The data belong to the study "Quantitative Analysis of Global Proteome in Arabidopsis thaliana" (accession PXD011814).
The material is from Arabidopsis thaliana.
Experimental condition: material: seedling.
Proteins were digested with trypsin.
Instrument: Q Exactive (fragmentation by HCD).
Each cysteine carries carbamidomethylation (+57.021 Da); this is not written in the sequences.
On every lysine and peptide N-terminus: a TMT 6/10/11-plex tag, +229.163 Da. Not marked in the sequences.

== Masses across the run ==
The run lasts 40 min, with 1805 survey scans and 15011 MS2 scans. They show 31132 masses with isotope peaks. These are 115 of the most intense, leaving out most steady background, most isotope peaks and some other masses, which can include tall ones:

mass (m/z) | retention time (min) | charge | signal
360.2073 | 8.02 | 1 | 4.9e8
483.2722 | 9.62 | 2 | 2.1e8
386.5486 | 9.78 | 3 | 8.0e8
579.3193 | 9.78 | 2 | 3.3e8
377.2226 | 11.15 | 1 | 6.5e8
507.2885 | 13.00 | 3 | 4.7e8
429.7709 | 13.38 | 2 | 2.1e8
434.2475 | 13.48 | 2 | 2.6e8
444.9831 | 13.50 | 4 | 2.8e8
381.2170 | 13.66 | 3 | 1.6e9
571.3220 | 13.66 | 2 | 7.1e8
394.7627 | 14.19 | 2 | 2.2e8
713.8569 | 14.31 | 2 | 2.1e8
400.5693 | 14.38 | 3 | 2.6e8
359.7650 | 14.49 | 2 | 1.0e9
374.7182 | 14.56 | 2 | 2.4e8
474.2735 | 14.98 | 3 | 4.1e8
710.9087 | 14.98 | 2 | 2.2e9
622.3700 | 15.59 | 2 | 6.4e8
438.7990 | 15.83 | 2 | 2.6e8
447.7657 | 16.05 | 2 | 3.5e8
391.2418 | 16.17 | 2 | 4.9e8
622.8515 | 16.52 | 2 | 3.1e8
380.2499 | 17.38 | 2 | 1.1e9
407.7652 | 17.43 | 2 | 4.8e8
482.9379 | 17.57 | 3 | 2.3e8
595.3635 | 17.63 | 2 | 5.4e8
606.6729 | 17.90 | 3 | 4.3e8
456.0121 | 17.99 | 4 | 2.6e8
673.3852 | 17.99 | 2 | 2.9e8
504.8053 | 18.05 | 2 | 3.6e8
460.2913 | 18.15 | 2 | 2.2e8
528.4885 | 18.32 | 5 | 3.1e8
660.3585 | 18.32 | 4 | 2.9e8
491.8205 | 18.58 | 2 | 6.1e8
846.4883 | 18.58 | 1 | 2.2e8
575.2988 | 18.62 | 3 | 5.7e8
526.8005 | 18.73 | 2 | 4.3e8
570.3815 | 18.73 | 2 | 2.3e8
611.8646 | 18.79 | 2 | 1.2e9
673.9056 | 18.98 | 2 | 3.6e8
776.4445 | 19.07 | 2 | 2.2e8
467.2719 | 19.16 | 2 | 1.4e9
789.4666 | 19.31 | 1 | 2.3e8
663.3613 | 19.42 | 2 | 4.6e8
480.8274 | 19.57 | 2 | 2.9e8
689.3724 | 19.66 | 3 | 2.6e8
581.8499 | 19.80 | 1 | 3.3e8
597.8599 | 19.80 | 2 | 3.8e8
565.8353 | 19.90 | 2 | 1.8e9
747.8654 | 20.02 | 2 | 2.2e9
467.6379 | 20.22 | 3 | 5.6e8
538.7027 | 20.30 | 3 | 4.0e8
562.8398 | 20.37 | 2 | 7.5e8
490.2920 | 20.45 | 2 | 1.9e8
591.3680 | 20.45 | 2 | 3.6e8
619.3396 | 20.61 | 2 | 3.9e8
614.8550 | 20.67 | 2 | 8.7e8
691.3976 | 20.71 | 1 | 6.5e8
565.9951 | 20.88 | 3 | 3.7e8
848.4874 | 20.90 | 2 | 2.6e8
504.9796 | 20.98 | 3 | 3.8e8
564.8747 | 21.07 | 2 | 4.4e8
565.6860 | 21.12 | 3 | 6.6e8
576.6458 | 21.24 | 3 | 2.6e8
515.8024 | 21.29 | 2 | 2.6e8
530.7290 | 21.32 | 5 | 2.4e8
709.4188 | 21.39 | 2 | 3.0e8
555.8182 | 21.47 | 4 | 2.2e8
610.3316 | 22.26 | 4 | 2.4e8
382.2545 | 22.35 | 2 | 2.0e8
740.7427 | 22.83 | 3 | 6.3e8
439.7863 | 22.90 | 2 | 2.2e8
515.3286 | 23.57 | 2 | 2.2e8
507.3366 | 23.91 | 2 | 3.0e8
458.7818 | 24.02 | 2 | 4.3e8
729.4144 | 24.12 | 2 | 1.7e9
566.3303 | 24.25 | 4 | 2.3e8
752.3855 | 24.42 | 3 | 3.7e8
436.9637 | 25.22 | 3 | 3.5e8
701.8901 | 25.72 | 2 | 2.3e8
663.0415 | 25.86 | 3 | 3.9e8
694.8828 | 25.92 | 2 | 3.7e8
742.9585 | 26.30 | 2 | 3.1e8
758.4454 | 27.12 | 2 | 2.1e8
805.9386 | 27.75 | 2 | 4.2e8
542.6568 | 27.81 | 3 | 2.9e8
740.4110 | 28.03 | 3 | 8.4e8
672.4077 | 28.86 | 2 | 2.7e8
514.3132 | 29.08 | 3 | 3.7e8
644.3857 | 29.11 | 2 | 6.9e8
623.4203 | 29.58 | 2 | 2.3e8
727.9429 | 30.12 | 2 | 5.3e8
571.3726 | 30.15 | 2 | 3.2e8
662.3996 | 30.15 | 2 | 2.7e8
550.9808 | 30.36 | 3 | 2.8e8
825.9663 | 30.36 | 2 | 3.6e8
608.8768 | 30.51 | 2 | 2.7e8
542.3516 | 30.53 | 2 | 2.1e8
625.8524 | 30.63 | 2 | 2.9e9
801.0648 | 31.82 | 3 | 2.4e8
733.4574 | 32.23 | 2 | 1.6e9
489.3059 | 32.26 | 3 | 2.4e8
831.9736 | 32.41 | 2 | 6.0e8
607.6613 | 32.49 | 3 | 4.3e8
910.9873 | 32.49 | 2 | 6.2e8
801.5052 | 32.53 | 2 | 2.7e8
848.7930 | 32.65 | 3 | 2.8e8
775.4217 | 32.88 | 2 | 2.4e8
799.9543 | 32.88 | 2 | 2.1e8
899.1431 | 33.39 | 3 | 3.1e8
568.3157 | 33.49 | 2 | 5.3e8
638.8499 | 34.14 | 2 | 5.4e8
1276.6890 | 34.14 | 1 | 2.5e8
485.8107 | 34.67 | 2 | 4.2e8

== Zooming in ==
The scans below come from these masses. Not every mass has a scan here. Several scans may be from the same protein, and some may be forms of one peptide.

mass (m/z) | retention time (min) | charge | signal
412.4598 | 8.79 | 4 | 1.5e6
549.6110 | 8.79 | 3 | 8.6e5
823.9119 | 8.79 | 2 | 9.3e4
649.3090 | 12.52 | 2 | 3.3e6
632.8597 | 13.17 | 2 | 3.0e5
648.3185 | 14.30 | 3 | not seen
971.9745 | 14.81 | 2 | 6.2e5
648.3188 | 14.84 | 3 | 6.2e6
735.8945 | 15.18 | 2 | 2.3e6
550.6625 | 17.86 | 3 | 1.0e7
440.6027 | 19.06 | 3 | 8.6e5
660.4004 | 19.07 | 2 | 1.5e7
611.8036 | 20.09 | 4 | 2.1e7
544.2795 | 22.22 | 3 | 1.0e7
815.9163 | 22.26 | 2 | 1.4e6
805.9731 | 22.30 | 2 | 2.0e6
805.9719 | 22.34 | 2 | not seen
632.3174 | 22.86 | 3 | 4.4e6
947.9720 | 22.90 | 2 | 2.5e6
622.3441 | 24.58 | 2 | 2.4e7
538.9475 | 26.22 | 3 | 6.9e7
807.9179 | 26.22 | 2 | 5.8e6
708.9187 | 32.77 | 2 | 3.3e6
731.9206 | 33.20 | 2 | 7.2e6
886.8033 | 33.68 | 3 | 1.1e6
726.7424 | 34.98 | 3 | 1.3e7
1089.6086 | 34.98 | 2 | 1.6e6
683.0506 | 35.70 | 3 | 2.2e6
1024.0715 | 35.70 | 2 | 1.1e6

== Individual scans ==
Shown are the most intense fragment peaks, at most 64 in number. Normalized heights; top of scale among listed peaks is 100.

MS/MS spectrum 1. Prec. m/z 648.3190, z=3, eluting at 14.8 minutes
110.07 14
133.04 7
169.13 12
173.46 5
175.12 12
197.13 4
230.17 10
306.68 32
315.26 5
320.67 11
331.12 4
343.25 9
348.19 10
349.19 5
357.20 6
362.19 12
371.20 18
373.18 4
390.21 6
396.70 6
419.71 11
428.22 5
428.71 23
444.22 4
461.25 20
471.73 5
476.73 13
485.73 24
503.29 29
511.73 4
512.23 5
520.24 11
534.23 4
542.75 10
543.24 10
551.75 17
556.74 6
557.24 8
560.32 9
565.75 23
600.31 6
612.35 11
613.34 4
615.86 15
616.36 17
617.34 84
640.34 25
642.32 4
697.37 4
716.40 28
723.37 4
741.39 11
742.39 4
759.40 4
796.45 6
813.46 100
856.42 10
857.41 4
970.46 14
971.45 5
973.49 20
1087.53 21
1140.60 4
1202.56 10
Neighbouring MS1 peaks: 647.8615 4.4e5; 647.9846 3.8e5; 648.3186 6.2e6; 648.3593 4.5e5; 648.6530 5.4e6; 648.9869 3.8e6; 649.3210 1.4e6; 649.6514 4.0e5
Fragment ions:
110.07 → H immonium
133.04 → C(cam) immonium
169.13 → int PV-CO
175.12 → y1
197.13 → int PV
230.17 → tag ion
315.26 → a1
320.67 → b3^2
331.12 → int TN[Deamidated]N
343.25 → b1
362.19 → b4-H2O^2
371.20 → b4^2
373.18 → y3-NH3
390.21 → y3
419.71 → b5-H2O^2
428.71 → b5^2
444.22 → y4-NH3
461.25 → y4
476.73 → b6-H2O^2
485.73 → b6^2
503.29 → b2
534.23 → y14^3
556.74 → b7-H2O^2
557.24 → b7-NH3^2
560.32 → y5
565.75 → b7^2
600.31 → y6-NH3
612.35 → a3
617.34 → y6
640.34 → b3
642.32 → parent-H2O^3
716.40 → y7
741.39 → b4
813.46 → y8
856.42 → b5
970.46 → b6
973.49 → y9
1087.53 → y10
1202.56 → y11
Putative peptide: ICHTN[Deamidated]NCPVGVASQR, 98%
Protein: Ferredoxin-dependent glutamate synthase 1, chloroplastic/mitochondrial (GLU1, Q9ZNZ7) (or a close relative)

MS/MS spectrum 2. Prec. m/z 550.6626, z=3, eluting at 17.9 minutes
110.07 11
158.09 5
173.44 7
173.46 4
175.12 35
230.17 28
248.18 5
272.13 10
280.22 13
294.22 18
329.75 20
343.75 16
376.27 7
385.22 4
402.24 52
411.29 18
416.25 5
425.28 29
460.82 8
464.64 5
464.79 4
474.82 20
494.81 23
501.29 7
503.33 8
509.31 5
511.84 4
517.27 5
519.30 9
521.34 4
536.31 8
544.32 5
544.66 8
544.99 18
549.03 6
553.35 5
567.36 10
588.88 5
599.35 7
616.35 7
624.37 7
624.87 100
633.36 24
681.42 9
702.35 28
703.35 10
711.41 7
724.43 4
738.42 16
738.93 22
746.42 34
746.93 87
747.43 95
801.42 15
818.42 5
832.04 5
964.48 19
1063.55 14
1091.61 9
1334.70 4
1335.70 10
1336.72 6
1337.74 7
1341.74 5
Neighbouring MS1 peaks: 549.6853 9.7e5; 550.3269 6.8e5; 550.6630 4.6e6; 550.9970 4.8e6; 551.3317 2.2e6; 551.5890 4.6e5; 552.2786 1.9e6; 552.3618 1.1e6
Fragment ions:
158.09 → y1-NH3
175.12 → y1
230.17 → tag ion
272.13 → y2-NH3
294.22 → b1^2
343.75 → b2^2
385.22 → y3-NH3
402.24 → y3
425.28 → b3^2
474.82 → b4^2
494.81 → b5-NH3^2
503.33 → b5^2
517.27 → y4
544.66 → parent-H2O^3
544.99 → parent-NH3^3
567.36 → b6^2
616.35 → b7-NH3^2
624.87 → b7^2
681.42 → b8^2
702.35 → y6
738.42 → b9^2
738.93 → b9^2+i
801.42 → y7
964.48 → y8
1063.55 → y9
Putative peptide: KVYVGQDLNR, 80%; else KVYVGQDINR, 20%
Leucine and isoleucine cannot be told apart here.
Protein: Jacalin-related lectin 22 (JAL22, O80950) (or a close relative)

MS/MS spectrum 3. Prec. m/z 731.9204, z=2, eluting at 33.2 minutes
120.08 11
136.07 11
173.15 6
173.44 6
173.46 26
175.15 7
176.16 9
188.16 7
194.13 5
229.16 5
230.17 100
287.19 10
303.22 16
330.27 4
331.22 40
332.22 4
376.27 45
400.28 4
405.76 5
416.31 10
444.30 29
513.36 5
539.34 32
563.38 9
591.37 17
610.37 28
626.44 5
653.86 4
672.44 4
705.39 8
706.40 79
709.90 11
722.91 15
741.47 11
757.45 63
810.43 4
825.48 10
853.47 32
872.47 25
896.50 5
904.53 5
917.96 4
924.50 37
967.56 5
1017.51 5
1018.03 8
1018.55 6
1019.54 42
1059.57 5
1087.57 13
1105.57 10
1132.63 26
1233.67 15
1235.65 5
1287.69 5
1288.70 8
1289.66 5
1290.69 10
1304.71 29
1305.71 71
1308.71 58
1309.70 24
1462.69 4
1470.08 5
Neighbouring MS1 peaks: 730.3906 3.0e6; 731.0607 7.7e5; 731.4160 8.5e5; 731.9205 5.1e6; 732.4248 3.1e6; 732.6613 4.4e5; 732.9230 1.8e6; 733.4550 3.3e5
Fragment ions:
120.08 → F immonium
136.07 → Y immonium
230.17 → tag ion
303.22 → a1
331.22 → b1
376.27 → y1
416.31 → a2
444.30 → b2
539.34 → y2
563.38 → a3
591.37 → b3
610.37 → y3
706.40 → b4
722.91 → parent-H2O^2
757.45 → y4
853.47 → b5
872.47 → y5
896.50 → a6
924.50 → b6
1019.54 → y6
1059.57 → a7
1087.57 → b7
1132.63 → y7
Putative peptide: TLFDFAYK, 99%
Protein: Long chain acyl-CoA synthetase 8 (LACS8, Q9SJD4)

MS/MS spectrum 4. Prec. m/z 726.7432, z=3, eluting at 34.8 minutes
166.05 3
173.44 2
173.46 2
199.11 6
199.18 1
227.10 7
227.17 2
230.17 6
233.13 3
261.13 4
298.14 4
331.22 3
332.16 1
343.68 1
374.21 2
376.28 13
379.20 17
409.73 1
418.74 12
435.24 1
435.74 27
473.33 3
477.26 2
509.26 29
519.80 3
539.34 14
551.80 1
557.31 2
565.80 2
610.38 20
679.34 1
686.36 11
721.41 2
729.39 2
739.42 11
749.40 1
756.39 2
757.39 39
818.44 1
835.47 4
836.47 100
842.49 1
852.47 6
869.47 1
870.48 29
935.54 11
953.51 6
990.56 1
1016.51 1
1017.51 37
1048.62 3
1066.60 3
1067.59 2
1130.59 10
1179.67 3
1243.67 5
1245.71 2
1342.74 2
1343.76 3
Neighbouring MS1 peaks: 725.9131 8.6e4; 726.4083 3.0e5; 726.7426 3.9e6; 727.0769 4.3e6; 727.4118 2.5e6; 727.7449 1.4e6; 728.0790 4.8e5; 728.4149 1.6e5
Fragment ions:
199.11 → int PE-CO
199.18 → int IL-CO
227.10 → int PE
227.17 → int IL
230.17 → tag ion
233.13 → int LM[Oxidation]-CO
261.13 → int LM[Oxidation]
298.14 → int PEA
331.22 → b1
332.16 → int ALM[Oxidation]
374.21 → int LM[Oxidation]I
376.28 → y1
409.73 → y5-H2O^2
418.74 → y5^2
539.34 → y2
557.31 → b3
610.38 → y3
686.36 → b4
721.41 → y4-H2O
739.42 → y4
757.39 → b5
836.47 → y5
842.49 → a6
852.47 → b6-H2O
870.48 → b6
935.54 → y6
953.51 → b7-CH4SO
1017.51 → b7
1048.62 → y7
1066.60 → b8-CH4SO
1130.59 → b8
1179.67 → b9-CH4SO
1243.67 → b9
1342.74 → b10
Putative peptide: TPEEALM[Oxidation]ILVPEAYK, 99%
Protein: Ferredoxin-dependent glutamate synthase 1, chloroplastic/mitochondrial (GLU1, Q9ZNZ7)

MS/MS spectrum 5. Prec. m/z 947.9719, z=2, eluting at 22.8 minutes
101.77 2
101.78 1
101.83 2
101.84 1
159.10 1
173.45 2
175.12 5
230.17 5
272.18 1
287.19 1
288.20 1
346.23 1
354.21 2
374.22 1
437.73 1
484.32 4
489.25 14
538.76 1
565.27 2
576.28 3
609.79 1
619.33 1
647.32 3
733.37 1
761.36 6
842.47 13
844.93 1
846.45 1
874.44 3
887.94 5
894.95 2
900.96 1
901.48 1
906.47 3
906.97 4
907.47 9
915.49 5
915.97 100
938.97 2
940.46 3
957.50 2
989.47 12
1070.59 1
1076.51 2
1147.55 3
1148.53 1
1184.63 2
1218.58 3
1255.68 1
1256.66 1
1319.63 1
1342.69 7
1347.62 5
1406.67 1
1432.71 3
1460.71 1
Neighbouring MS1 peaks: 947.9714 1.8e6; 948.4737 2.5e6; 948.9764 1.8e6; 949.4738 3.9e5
Fragment ions:
175.12 → y1
230.17 → tag ion
287.19 → b1
288.20 → y2
346.23 → a2
374.22 → b2
484.32 → y4-CH4SO
489.25 → b3
576.28 → b4
619.33 → a5
647.32 → b5
733.37 → a6
761.36 → b6
842.47 → y8-CH4SO
846.45 → a7
874.44 → b7
906.47 → y8
915.97 → parent-CH4SO^2
938.97 → parent-H2O^2
957.50 → y9-CH4SO
989.47 → b8
1076.51 → b9
1147.55 → b10
1184.63 → y11-CH4SO
1218.58 → b11
1319.63 → a12
1342.69 → y13-CH4SO
1347.62 → b12
1432.71 → a13
1460.71 → b13
Putative peptide: GSDSANLDSAAEIM[Oxidation]IR, 99%
Protein: Ferredoxin-dependent glutamate synthase 1, chloroplastic/mitochondrial (GLU1, Q9ZNZ7)

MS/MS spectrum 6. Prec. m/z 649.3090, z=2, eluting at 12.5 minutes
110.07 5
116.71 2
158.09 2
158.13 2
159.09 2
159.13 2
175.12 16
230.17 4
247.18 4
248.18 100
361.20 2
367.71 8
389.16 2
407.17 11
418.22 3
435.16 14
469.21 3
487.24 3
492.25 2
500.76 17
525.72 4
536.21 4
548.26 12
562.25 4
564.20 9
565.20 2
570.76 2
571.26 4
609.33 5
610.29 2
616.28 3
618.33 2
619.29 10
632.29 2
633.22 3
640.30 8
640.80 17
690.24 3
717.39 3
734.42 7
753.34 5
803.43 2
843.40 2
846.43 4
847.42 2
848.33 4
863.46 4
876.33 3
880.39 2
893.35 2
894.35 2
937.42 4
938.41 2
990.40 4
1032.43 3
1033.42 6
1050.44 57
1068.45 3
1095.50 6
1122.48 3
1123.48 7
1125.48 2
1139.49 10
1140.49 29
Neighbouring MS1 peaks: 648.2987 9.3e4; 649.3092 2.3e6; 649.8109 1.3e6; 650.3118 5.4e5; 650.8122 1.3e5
Fragment ions:
158.09 → y1-NH3
159.09 → W immonium
175.12 → y1
230.17 → tag ion
361.20 → y2
418.22 → y3
640.30 → parent-H2O^2
640.80 → parent-NH3^2
753.34 → y6
880.39 → b6
937.42 → b7
1095.50 → a8
1123.48 → b8
Putative peptide: NSNDGYGWR, 45%; else something unlisted, 55%
Protein: hypothetical protein (AT9943_LOCUS8085, A0A7G2EF25), if the peptide is right

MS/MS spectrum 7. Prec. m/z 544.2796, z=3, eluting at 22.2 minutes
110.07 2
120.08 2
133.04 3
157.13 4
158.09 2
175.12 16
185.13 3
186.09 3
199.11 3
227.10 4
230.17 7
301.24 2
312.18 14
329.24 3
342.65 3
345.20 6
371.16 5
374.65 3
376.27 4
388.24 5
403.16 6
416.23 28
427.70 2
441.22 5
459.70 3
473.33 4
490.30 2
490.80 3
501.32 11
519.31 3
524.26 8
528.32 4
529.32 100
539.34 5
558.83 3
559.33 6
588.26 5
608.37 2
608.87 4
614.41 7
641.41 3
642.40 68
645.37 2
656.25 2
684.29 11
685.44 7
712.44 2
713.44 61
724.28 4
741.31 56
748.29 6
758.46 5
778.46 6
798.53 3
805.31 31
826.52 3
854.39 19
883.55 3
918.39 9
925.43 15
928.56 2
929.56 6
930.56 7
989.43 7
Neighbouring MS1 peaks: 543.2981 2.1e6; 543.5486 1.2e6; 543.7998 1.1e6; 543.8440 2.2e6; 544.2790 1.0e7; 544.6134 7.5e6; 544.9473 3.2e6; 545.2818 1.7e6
Fragment ions:
110.07 → H immonium
133.04 → C(cam) immonium
157.13 → int AL-CO
158.09 → y1-NH3
175.12 → y1
185.13 → int AL
230.17 → tag ion
312.18 → y2
342.65 → y5-CH4SO^2
345.20 → b1
371.16 → y6-CH4SO^2
374.65 → y5^2
388.24 → a2
403.16 → y6^2
416.23 → b2
427.70 → y7-CH4SO^2
441.22 → y3
459.70 → y7^2
501.32 → a3
524.26 → y4-CH4SO
529.32 → b3
588.26 → y4
614.41 → a4
642.40 → b4
684.29 → y5-CH4SO
685.44 → a5
713.44 → b5
741.31 → y6-CH4SO
748.29 → y5
798.53 → a6
805.31 → y6
826.52 → b6
854.39 → y7-CH4SO
883.55 → b7
918.39 → y7
925.43 → y8-CH4SO
989.43 → y8
Putative peptide: DALIALGCM[Oxidation]EHR, 99%
Protein: Ferredoxin-dependent glutamate synthase 1, chloroplastic/mitochondrial (GLU1, Q9ZNZ7) (or a close relative)

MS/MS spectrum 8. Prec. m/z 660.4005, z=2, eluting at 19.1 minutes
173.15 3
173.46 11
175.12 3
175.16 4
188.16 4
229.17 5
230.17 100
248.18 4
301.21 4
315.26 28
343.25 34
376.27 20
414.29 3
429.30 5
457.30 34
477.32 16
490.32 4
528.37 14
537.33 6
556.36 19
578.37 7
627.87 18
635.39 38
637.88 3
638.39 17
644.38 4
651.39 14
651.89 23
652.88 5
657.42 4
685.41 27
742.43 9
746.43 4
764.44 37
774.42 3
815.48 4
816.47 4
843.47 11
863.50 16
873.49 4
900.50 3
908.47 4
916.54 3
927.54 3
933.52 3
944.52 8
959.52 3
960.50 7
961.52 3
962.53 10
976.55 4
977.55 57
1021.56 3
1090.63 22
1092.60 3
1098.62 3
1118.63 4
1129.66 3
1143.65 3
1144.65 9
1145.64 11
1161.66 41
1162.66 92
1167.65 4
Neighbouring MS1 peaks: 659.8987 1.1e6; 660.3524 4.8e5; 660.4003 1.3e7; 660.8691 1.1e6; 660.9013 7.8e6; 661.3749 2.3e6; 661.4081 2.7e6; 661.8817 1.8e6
Fragment ions:
230.17 → tag ion
315.26 → a1
343.25 → b1
376.27 → y1
429.30 → a2
457.30 → b2
477.32 → y2
528.37 → a3
556.36 → b3
578.37 → y3
635.39 → y4
651.39 → parent-H2O^2
651.89 → parent-NH3^2
657.42 → a4
685.41 → b4
742.43 → b5
746.43 → y5-H2O
764.44 → y5
843.47 → b6
863.50 → y6
944.52 → b7
977.55 → y7
Putative peptide: INVEGTTK, 99%
Protein: Very-long-chain 3-oxoacyl-CoA reductase 1 (KCR1, Q8L9C4)

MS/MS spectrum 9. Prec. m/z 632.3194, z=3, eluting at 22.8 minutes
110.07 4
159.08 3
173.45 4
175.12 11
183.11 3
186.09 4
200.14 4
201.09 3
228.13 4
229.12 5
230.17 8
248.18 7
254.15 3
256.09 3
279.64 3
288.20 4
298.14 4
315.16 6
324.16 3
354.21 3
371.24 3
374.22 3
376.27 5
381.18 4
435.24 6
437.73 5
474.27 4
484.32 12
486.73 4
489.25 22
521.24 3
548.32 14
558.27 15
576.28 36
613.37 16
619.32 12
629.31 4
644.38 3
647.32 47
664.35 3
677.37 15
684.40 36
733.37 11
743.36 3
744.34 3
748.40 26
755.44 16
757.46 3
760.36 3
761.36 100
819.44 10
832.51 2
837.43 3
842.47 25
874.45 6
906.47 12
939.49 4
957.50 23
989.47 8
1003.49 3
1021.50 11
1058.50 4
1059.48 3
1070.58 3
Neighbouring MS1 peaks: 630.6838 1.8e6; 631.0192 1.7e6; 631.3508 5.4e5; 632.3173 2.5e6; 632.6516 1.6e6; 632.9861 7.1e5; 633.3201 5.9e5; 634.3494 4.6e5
Same neutral mass as scan 5, at another charge and at about the same time. Shared peaks include scan 5's b4, b5, b6, b7, b8, y1, y2 and y8.
Fragment ions:
159.08 → int SA
175.12 → y1
186.09 → int AN
200.14 → int NL-CO
201.09 → int AE
228.13 → int NL
229.12 → int LD
230.17 → tag ion
288.20 → y2
371.24 → y3-CH4SO
374.22 → b2
435.24 → y3
484.32 → y4-CH4SO
489.25 → b3
548.32 → y4
558.27 → b4-H2O
576.28 → b4
613.37 → y5-CH4SO
619.32 → a5
629.31 → b5-H2O
647.32 → b5
677.37 → y5
684.40 → y6-CH4SO
733.37 → a6
743.36 → b6-H2O
744.34 → b6-NH3
748.40 → y6
755.44 → y7-CH4SO
761.36 → b6
819.44 → y7
842.47 → y8-CH4SO
874.45 → b7
906.47 → y8
957.50 → y9-CH4SO
989.47 → b8
1003.49 → y9-H2O
1021.50 → y9
1058.50 → b9-H2O
1059.48 → b9-NH3
Putative peptide: GSDSANLDSAAEIM[Oxidation]IR, 99%
Protein: Ferredoxin-dependent glutamate synthase 1, chloroplastic/mitochondrial (GLU1, Q9ZNZ7)

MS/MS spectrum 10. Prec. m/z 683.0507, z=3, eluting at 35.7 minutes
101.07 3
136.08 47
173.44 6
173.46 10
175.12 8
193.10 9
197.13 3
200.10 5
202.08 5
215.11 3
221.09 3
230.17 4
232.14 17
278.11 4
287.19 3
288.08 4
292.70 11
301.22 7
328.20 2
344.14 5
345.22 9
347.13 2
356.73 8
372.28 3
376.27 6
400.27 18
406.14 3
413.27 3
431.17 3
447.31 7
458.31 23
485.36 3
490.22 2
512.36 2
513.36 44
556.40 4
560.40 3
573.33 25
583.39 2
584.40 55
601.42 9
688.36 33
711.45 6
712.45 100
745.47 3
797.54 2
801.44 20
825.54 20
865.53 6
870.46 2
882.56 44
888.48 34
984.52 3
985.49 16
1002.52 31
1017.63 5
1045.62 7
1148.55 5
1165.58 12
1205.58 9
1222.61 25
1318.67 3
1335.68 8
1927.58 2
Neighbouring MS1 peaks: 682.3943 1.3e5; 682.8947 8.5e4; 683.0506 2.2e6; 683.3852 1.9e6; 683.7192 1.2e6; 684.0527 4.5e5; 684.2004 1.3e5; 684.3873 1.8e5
Fragment ions:
101.07 → Q immonium
136.08 → Y immonium
175.12 → y1
193.10 → int GY-CO
200.10 → int AQ
202.08 → int NS
215.11 → y2-NH3
221.09 → int GY
230.17 → tag ion
232.14 → y2
278.11 → int YN
287.19 → b1
328.20 → y3-NH3
344.14 → int LDD
345.22 → y3
372.28 → a2
400.27 → b2
458.31 → y4
485.36 → a3
513.36 → b3
556.40 → a4
573.33 → y5
584.40 → b4
688.36 → y6
712.45 → b5
797.54 → a6
801.44 → y7
825.54 → b6
865.53 → b7-NH3
882.56 → b7
888.48 → y8
985.49 → y9-NH3
1002.52 → y9
1017.63 → a8
1045.62 → b8
1148.55 → y10-NH3
1165.58 → y10
1205.58 → y11-NH3
1222.61 → y11
1318.67 → y12-NH3
1335.68 → y12
Putative peptide: GILAQLGYNSLDDIIGR, 99%
Protein: Ferredoxin-dependent glutamate synthase 1, chloroplastic/mitochondrial (GLU1, Q9ZNZ7)

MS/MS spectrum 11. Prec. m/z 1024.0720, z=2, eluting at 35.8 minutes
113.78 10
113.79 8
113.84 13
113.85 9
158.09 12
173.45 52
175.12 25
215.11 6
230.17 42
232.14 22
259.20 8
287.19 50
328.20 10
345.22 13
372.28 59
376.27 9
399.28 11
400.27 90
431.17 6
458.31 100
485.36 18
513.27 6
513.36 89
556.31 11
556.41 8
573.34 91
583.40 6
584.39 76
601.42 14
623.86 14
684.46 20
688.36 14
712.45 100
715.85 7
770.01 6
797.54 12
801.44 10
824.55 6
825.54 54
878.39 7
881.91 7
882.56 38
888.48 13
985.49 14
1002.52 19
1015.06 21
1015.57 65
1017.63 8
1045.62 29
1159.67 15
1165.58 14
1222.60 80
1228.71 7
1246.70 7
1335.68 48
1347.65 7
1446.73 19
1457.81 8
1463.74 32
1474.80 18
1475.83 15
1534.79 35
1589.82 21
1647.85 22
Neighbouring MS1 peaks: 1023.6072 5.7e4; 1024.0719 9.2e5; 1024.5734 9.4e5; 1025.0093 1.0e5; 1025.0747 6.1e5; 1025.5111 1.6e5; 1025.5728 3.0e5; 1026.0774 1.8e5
The same neutral mass as scan 10, in a different charge state and at about the same time. Recurring here: scan 10's y5, y6, y7, y8, y9, y10, y11 and y12.
Fragment ions:
158.09 → y1-NH3
175.12 → y1
215.11 → y2-NH3
230.17 → tag ion
232.14 → y2
259.20 → a1
287.19 → b1
328.20 → y3-NH3
345.22 → y3
372.28 → a2
400.27 → b2
431.17 → int SLDD
458.31 → y4
485.36 → a3
513.36 → b3
556.31 → y5-NH3
573.34 → y5
584.39 → b4
684.46 → a5
688.36 → y6
712.45 → b5
797.54 → a6
801.44 → y7
825.54 → b6
882.56 → b7
888.48 → y8
985.49 → y9-NH3
1002.52 → y9
1015.06 → parent-H2O^2
1015.57 → parent-NH3^2
1017.63 → a8
1045.62 → b8
1159.67 → b9
1165.58 → y10
1222.60 → y11
1246.70 → b10
1335.68 → y12
1446.73 → y13-NH3
1463.74 → y13
1474.80 → b12
1534.79 → y14
1589.82 → b13
1647.85 → y15
Putative peptide: GILAQLGYNSLDDIIGR, 99%
Protein: Ferredoxin-dependent glutamate synthase 1, chloroplastic/mitochondrial (GLU1, Q9ZNZ7)

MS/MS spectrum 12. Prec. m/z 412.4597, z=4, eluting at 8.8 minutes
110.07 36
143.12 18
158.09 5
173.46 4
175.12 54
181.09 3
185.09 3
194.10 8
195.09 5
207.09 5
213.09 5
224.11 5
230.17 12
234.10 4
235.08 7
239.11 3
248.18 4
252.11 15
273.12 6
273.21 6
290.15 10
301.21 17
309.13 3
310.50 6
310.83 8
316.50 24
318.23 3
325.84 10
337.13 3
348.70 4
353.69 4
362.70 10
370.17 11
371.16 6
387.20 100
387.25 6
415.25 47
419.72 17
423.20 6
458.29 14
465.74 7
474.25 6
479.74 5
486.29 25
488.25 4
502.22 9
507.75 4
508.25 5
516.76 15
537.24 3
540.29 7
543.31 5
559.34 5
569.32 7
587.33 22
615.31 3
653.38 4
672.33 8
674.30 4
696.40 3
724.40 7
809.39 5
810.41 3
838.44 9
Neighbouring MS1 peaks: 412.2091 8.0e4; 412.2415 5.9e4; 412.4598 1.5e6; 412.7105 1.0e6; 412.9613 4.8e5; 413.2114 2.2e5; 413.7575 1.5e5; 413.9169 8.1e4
Fragment ions:
110.07 → H immonium
158.09 → y1-NH3
175.12 → y1
185.09 → int DP-CO
194.10 → y3^2
195.09 → int HG
213.09 → int DP
224.11 → int HN-CO
230.17 → tag ion
239.11 → int TH
252.11 → int HN
273.12 → y2-NH3
273.21 → a1
290.15 → y2
301.21 → b1
325.84 → b7^3
353.69 → b5-H2O^2
362.70 → b5^2
370.17 → y3-NH3
387.20 → y3
387.25 → a2
415.25 → b2
419.72 → b6^2
423.20 → int HGLD
458.29 → a3
479.74 → b7-NH3^2
486.29 → b3
488.25 → b7^2
502.22 → y4
507.75 → b8-H2O^2
508.25 → b8-NH3^2
516.76 → b8^2
559.34 → a4
569.32 → b4-H2O
587.33 → b4
615.31 → y5
672.33 → y6
696.40 → a5
724.40 → b5
809.39 → y7
838.44 → b6
Putative peptide: ANATHNHGLDPDR, 99%
Protein: Large ribosomal subunit protein uL22c (At4g28355, Q8LDU0)

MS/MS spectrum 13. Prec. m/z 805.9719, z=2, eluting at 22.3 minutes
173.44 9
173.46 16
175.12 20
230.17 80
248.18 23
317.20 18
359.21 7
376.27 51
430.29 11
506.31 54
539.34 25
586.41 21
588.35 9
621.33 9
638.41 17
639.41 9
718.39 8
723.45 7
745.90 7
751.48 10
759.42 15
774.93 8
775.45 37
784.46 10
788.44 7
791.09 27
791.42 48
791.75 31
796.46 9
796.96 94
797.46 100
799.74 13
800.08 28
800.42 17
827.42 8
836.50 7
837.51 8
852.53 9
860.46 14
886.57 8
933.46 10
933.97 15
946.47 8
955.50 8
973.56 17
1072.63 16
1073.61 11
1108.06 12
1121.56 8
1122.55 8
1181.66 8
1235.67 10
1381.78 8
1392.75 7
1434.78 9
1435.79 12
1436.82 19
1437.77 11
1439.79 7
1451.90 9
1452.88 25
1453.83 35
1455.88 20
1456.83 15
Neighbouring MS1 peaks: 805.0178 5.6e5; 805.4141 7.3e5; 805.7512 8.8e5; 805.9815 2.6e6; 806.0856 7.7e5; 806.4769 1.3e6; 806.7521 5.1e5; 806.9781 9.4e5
Fragment ions:
230.17 → tag ion
317.20 → b1
376.27 → y1
430.29 → b2
539.34 → y2
638.41 → y3
751.48 → y4
759.42 → b5
796.96 → parent-H2O^2
797.46 → parent-NH3^2
852.53 → y5
860.46 → b6
973.56 → b7
1072.63 → b8
1181.66 → y8
1235.67 → b9
Putative peptide: SLSNQTIVYK, 90%
Protein: Ferredoxin-dependent glutamate synthase 1, chloroplastic/mitochondrial (GLU1, Q9ZNZ7) (or a close relative)

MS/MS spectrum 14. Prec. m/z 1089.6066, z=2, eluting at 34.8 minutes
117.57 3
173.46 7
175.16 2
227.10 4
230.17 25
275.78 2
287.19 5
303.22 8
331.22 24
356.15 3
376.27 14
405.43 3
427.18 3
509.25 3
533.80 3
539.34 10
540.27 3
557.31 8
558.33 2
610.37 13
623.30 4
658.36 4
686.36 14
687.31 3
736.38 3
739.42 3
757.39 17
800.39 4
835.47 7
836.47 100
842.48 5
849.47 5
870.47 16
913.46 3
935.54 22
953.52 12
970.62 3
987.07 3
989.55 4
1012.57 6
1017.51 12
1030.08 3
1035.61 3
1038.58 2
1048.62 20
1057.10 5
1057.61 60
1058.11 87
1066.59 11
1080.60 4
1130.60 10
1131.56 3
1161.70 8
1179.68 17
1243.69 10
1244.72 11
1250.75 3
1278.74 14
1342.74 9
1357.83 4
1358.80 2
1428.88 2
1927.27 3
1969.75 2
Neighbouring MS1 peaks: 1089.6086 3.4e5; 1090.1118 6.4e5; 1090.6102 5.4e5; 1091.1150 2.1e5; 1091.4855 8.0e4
Same neutral mass as scan 4, at another charge and at about the same time. Recurring here: scan 4's b10, y1, y2, y3, y4, y5, y6 and y7.
Fragment ions:
227.10 → int PE
230.17 → tag ion
303.22 → a1
331.22 → b1
356.15 → int PEE
376.27 → y1
427.18 → int PEEA
539.34 → y2
540.27 → int PEEAL
557.31 → b3
610.37 → y3
658.36 → a4
686.36 → b4
739.42 → y4
757.39 → b5
836.47 → y5
842.48 → a6
870.47 → b6
935.54 → y6
1017.51 → b7
1048.62 → y7
1057.61 → parent-CH4SO^2
1058.11 → parent-CH4SO^2+i
1066.59 → b8-CH4SO
1080.60 → parent-H2O^2
1130.60 → b8
1161.70 → y8
1179.68 → b9-CH4SO
1243.69 → b9
1342.74 → b10
1357.83 → y10-CH4SO
Putative peptide: TPEEALM[Oxidation]ILVPEAYK, 99%
Protein: Ferredoxin-dependent glutamate synthase 1, chloroplastic/mitochondrial (GLU1, Q9ZNZ7)

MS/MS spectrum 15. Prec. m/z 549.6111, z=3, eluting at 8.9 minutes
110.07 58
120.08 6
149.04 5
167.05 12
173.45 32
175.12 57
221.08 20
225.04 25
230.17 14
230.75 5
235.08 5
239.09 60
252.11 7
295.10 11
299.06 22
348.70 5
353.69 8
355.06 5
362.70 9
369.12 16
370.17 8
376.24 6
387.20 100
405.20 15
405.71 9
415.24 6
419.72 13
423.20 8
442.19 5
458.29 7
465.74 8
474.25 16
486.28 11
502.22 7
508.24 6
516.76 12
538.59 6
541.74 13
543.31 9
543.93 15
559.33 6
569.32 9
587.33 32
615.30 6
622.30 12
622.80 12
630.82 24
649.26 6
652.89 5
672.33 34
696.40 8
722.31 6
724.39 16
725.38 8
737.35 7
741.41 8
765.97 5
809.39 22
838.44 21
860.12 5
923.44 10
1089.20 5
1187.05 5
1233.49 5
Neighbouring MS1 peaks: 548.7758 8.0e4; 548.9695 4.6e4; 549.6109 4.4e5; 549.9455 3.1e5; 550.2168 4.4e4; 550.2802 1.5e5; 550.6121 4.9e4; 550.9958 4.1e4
The same neutral mass as scan 12, at another charge and at about the same time. Shared peaks include that scan's b6^2, b8^2, y1, y3, y4, y5, y6 and y7.
Fragment ions:
110.07 → H immonium
175.12 → y1
230.17 → tag ion
252.11 → int HN
353.69 → b5-H2O^2
362.70 → b5^2
370.17 → y3-NH3
387.20 → y3
405.20 → y7^2
415.24 → b2
419.72 → b6^2
423.20 → int HGLD
458.29 → a3
486.28 → b3
502.22 → y4
508.24 → b8-NH3^2
516.76 → b8^2
543.93 → parent-NH3^3
569.32 → b4-H2O
587.33 → b4
615.30 → y5
622.30 → b10-NH3^2
630.82 → b10^2
672.33 → y6
696.40 → a5
724.39 → b5
809.39 → y7
838.44 → b6
923.44 → y8
Putative peptide: ANATHNHGLDPDR, 99%
Protein: Large ribosomal subunit protein uL22c (At4g28355, Q8LDU0)

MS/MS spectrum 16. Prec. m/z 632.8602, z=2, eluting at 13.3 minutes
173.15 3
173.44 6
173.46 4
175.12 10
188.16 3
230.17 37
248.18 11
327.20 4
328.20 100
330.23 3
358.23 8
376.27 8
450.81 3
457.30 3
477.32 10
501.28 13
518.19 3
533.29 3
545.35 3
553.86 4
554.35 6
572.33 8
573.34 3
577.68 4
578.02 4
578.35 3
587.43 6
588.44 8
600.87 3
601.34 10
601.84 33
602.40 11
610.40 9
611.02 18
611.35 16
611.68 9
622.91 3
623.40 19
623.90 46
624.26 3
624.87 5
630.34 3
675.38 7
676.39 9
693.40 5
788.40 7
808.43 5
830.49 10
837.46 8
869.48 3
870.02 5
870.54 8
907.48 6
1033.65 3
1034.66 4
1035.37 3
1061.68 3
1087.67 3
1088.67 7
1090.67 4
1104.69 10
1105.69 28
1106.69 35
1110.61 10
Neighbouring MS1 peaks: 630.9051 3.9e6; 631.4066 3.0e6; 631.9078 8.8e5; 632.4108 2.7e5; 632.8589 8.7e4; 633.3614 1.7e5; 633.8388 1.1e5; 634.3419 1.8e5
Fragment ions:
230.17 → tag ion
330.23 → a1
358.23 → b1
376.27 → y1
457.30 → b2
477.32 → y2
572.33 → b3
675.38 → y4-H2O
693.40 → y4
788.40 → b5
808.43 → y5
907.48 → y6
Putative peptide: QVDTDTK, 90%
Protein: Cytochrome oxidase assembly protein (At2g43780, A0A1P8AZ61)

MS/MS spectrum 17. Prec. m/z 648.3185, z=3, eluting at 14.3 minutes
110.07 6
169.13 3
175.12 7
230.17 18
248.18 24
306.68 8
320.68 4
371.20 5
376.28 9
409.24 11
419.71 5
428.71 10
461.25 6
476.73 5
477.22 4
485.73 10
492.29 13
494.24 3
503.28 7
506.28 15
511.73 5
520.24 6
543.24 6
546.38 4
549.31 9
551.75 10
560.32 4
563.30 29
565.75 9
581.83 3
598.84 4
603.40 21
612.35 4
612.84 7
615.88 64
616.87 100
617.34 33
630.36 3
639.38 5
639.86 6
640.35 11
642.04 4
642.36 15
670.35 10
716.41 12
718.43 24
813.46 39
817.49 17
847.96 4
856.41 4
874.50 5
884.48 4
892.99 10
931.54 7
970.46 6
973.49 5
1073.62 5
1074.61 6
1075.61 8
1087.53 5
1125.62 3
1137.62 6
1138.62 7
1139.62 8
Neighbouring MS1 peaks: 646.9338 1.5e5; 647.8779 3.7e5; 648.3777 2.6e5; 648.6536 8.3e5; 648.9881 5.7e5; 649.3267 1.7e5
Same precursor as scan 1. The peaks in common include scan 1's b7^2, y1, y4, y6, y7, y8, y9 and y10.
Fragment ions:
110.07 → H immonium
175.12 → y1
230.17 → tag ion
320.68 → b3^2
371.20 → b4^2
419.71 → b5-H2O^2
428.71 → b5^2
461.25 → y4
476.73 → b6-H2O^2
477.22 → b6-NH3^2
485.73 → b6^2
503.28 → b2
565.75 → b7^2
612.35 → a3
617.34 → y6
640.35 → b3
716.41 → y7
813.46 → y8
856.41 → b5
970.46 → b6
973.49 → y9
1087.53 → y10
Putative peptide: ICHTN[Deamidated]NCPVGVASQR, 99%
Protein: Ferredoxin-dependent glutamate synthase 1, chloroplastic/mitochondrial (GLU1, Q9ZNZ7) (or a close relative)

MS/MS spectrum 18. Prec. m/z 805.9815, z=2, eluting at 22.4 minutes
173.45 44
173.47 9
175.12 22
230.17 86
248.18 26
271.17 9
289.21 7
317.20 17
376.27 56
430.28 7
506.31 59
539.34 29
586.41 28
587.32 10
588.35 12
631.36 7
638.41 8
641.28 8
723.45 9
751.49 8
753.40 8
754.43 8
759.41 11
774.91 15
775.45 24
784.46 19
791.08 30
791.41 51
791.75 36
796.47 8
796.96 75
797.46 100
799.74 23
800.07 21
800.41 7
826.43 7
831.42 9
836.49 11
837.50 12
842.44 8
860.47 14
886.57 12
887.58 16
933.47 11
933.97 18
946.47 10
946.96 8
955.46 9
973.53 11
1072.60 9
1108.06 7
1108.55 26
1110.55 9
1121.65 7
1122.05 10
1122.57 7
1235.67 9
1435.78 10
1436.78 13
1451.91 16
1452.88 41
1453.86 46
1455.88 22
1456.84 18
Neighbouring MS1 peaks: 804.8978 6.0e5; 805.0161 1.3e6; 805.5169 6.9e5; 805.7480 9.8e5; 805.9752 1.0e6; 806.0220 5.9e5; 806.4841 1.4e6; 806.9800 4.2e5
Same precursor as scan 13 and at about the same time. Recurring here: scan 13's b5, b6, b8, b9, y1, y2, y3 and y4.
Fragment ions:
230.17 → tag ion
289.21 → a1
317.20 → b1
376.27 → y1
430.28 → b2
539.34 → y2
631.36 → b4
638.41 → y3
751.49 → y4
759.41 → b5
796.96 → parent-H2O^2
797.46 → parent-NH3^2
860.47 → b6
1072.60 → b8
1235.67 → b9
Putative peptide: SLSNQTIVYK, 99%
Protein: Ferredoxin-dependent glutamate synthase 1, chloroplastic/mitochondrial (GLU1, Q9ZNZ7) (or a close relative)

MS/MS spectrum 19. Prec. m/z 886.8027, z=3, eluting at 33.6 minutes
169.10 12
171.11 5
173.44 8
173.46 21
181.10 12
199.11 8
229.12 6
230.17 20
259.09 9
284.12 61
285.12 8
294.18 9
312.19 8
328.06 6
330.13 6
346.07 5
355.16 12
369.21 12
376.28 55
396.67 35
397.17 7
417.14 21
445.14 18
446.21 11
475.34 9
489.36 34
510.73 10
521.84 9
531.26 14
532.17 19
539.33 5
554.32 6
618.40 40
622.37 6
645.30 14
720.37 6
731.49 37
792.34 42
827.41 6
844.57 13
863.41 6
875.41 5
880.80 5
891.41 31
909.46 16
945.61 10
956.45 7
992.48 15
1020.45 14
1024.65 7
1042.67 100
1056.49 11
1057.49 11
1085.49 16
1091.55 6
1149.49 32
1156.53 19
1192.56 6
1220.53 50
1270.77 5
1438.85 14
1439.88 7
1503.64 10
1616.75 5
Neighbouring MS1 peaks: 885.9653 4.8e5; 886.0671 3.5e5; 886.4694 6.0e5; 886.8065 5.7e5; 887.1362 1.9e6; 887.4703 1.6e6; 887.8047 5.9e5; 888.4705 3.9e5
Fragment ions:
169.10 → int AP
171.11 → int PT-CO
181.10 → int PT-H2O
199.11 → int PT
229.12 → int VE
230.17 → tag ion
259.09 → int EE
284.12 → int PAD
294.18 → int IPT-H2O
312.19 → int IPT
330.13 → int EEA
355.16 → int APAD
376.28 → y1
489.36 → y2
521.84 → y7^2
531.26 → b3
554.32 → int PTLLE
618.40 → y3
645.30 → b4
731.49 → y4
792.34 → b5
827.41 → b6-CH4SO
844.57 → y5
863.41 → a6
880.80 → parent-H2O^3
891.41 → b6
945.61 → y6
956.45 → b7-CH4SO
1020.45 → b7
1024.65 → y7-H2O
1042.67 → y7
1085.49 → b8-CH4SO
1149.49 → b8
1156.53 → b9-CH4SO
1220.53 → b9
1270.77 → y9
1438.85 → y11
1503.64 → b12
1616.75 → b13
Putative peptide: EGDNM[Oxidation]VEEAPADIPTLLELK, 99%
Protein: 26S proteasome non-ATPase regulatory subunit 12 homolog A (RPN5A, Q9FIB6)

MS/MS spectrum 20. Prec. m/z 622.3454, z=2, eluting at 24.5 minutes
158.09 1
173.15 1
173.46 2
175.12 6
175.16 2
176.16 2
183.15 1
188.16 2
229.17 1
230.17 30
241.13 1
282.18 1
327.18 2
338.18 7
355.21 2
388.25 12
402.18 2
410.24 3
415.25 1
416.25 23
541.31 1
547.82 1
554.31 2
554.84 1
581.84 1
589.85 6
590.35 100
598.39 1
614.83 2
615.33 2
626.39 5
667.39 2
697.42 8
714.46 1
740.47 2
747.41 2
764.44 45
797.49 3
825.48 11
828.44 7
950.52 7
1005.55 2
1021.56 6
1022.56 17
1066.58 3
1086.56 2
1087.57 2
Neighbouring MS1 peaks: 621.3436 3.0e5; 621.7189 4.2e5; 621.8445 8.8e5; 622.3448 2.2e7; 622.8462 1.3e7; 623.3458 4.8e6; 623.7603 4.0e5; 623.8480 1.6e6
Fragment ions:
158.09 → y1-NH3
175.12 → y1
230.17 → tag ion
282.18 → int PLA
355.21 → y3-CH4SO
388.25 → a1
402.18 → y3-NH3
410.24 → int PLAQ
416.25 → b1
554.31 → y5-CH4SO
590.35 → parent-CH4SO^2
598.39 → a3
626.39 → b3
667.39 → y6-CH4SO
697.42 → b4
764.44 → y7-CH4SO
797.49 → a5
825.48 → b5
828.44 → y7
Putative peptide: WPLAQPM[Oxidation]R, 99%
Protein: Ferredoxin-dependent glutamate synthase 1, chloroplastic/mitochondrial (GLU1, Q9ZNZ7)

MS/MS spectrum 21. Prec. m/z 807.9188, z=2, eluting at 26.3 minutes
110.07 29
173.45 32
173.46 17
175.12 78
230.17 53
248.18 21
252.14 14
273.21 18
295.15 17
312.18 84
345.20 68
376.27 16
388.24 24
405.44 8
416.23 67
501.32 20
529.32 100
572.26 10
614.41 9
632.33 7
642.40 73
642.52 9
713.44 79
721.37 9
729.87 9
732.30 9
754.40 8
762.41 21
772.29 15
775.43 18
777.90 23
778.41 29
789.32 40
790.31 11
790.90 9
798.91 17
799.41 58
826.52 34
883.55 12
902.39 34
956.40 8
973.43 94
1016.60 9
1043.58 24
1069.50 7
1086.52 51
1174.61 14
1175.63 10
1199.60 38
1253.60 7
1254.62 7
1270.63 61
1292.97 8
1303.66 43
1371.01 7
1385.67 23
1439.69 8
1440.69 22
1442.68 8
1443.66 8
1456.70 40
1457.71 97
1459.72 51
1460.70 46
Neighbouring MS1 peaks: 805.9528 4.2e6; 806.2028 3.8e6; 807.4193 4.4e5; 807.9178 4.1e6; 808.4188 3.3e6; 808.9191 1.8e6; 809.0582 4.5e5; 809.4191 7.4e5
Compared with scan 7, this peptide measures about 15.99 Da lighter. Recurring here: scan 7's b2, b3, b4, b5, b6, b7, y1 and y2. Shifted by that mass: scan 7's y4 to 572.26, y5 to 732.30, y6 to 789.32, y7 to 902.39, y8 to 973.43.
Fragment ions:
110.07 → H immonium
175.12 → y1
230.17 → tag ion
295.15 → y2-NH3
312.18 → y2
345.20 → b1
388.24 → a2
416.23 → b2
501.32 → a3
529.32 → b3
572.26 → y4
614.41 → a4
642.40 → b4
713.44 → b5
732.30 → y5
772.29 → y6-NH3
789.32 → y6
798.91 → parent-H2O^2
799.41 → parent-NH3^2
826.52 → b6
883.55 → b7
902.39 → y7
956.40 → y8-NH3
973.43 → y8
1043.58 → b8
1069.50 → y9-NH3
1086.52 → y9
1174.61 → b9
1199.60 → y10
1253.60 → y11-NH3
1270.63 → y11
1303.66 → b10
Putative peptide: DALIALGCMEHR, 99%
Protein: Ferredoxin-dependent glutamate synthase 1, chloroplastic/mitochondrial (GLU1, Q9ZNZ7) (or a close relative)

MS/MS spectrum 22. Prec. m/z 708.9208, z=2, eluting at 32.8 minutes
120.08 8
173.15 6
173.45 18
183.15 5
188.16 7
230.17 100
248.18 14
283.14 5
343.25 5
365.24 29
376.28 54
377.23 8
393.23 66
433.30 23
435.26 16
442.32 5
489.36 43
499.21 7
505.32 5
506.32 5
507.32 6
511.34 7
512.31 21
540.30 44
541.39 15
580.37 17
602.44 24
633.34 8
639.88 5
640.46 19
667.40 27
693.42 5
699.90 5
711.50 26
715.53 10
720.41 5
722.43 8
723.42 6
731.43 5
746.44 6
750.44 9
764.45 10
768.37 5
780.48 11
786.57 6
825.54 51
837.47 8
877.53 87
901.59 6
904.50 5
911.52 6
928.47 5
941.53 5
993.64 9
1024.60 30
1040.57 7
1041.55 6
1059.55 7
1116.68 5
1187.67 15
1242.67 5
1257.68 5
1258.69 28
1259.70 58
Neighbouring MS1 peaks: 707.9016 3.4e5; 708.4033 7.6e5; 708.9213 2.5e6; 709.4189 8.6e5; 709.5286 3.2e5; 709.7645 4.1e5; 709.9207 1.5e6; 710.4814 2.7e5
Fragment ions:
120.08 → F immonium
230.17 → tag ion
365.24 → a1
376.28 → y1
393.23 → b1
433.30 → y2
512.31 → a2
540.30 → b2
580.37 → y3
667.40 → y4
750.44 → b4
780.48 → y5
837.47 → b5
877.53 → y6
1024.60 → y7
1041.55 → b7
Putative peptide: YFPLSFGK, 99%
Protein: Malectin-like domain-containing protein (AN1_LOCUS2660, A0A654ED12)

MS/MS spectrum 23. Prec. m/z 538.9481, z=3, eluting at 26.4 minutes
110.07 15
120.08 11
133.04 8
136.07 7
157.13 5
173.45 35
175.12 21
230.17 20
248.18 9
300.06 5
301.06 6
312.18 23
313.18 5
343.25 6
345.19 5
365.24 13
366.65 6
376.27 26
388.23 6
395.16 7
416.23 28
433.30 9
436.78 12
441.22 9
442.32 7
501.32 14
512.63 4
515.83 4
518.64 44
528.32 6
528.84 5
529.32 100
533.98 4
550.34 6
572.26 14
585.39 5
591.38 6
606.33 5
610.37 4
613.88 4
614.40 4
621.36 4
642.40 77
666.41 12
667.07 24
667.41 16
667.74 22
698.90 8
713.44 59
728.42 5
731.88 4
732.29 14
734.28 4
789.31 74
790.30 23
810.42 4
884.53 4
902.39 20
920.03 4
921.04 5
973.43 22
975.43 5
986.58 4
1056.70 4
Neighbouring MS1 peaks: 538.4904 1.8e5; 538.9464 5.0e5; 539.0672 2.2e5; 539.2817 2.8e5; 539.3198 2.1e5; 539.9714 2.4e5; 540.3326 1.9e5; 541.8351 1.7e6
The same neutral mass as scan 21, in a different charge state and at about the same time. The peaks in common include that scan's b5, y1, y2, y4, y5, y6, y7 and y8.
Fragment ions:
110.07 → H immonium
133.04 → C(cam) immonium
175.12 → y1
230.17 → tag ion
312.18 → y2
345.19 → b1
366.65 → y5^2
388.23 → a2
395.16 → y6^2
416.23 → b2
441.22 → y3
501.32 → a3
529.32 → b3
572.26 → y4
614.40 → a4
642.40 → b4
713.44 → b5
732.29 → y5
789.31 → y6
902.39 → y7
973.43 → y8
Putative peptide: DALIALGCMEHR, 99%
Protein: Ferredoxin-dependent glutamate synthase 1, chloroplastic/mitochondrial (GLU1, Q9ZNZ7) (or a close relative)

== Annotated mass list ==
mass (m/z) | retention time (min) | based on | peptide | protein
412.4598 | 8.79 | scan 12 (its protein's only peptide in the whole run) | ANATHNHGLDPDR | Large ribosomal subunit protein uL22c (Q8LDU0) (rests on one peptide)
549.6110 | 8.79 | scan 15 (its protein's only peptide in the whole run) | ANATHNHGLDPDR | Large ribosomal subunit protein uL22c (Q8LDU0) (rests on one peptide)
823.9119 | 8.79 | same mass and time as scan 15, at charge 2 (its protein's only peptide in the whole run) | ANATHNHGLDPDR | Large ribosomal subunit protein uL22c (Q8LDU0) (rests on one peptide)
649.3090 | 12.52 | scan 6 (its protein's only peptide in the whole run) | NSNDGYGWR (only a guess) | hypothetical protein (A0A7G2EF25), if the peptide is right (rests on one peptide)
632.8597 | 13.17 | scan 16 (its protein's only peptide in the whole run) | QVDTDTK | Cytochrome oxidase assembly protein (A0A1P8AZ61) (rests on one peptide)
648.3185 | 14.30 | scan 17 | ICHTN[Deamidated]NCPVGVASQR | GLU1 (or a close relative)
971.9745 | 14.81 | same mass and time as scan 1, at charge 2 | ICHTN[Deamidated]NCPVGVASQR | GLU1 (or a close relative)
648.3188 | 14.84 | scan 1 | ICHTN[Deamidated]NCPVGVASQR | GLU1 (or a close relative)
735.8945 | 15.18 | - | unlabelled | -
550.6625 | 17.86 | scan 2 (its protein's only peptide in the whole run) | KVYVGQDLNR (I or L uncertain) | JAL22 (or a close relative) (rests on one peptide)
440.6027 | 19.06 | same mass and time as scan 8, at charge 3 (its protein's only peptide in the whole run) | INVEGTTK | KCR1 (rests on one peptide)
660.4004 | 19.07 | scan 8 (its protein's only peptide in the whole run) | INVEGTTK | KCR1 (rests on one peptide)
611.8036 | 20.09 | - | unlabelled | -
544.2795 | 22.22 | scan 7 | DALIALGCM[Oxidation]EHR | GLU1 (or a close relative)
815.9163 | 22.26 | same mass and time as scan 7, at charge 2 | DALIALGCM[Oxidation]EHR | GLU1 (or a close relative)
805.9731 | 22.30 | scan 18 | SLSNQTIVYK | GLU1 (or a close relative)
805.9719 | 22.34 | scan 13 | SLSNQTIVYK | GLU1 (or a close relative)
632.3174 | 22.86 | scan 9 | GSDSANLDSAAEIM[Oxidation]IR | GLU1
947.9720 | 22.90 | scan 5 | GSDSANLDSAAEIM[Oxidation]IR | GLU1
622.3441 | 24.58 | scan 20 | WPLAQPM[Oxidation]R | GLU1
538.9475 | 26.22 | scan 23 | DALIALGCMEHR | GLU1 (or a close relative)
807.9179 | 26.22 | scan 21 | DALIALGCMEHR | GLU1 (or a close relative)
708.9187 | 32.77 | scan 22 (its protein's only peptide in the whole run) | YFPLSFGK | Malectin-like domain-containing protein (A0A654ED12) (rests on one peptide)
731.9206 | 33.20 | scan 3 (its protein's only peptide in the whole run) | TLFDFAYK | LACS8 (rests on one peptide)
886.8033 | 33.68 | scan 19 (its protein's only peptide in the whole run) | EGDNM[Oxidation]VEEAPADIPTLLELK | RPN5A (rests on one peptide)
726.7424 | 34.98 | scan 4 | TPEEALM[Oxidation]ILVPEAYK | GLU1
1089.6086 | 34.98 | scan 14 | TPEEALM[Oxidation]ILVPEAYK | GLU1
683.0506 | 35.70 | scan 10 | GILAQLGYNSLDDIIGR | GLU1
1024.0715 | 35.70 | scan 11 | GILAQLGYNSLDDIIGR | GLU1

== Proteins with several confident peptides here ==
- Scans 1, 4, 5, 7, 9, 10, 11, 13, 14, 17, 18, 20, 21 and 23: 7 peptides of Ferredoxin-dependent glutamate synthase 1, chloroplastic/mitochondrial (GLU1, Q9ZNZ7). These scans cover residues 125-136, 277-286, 325-332, 377-392, 396-410, 1242-1256 and 1283-1299 of its 1622 residues. 3 of the peptides could also come from a close relative.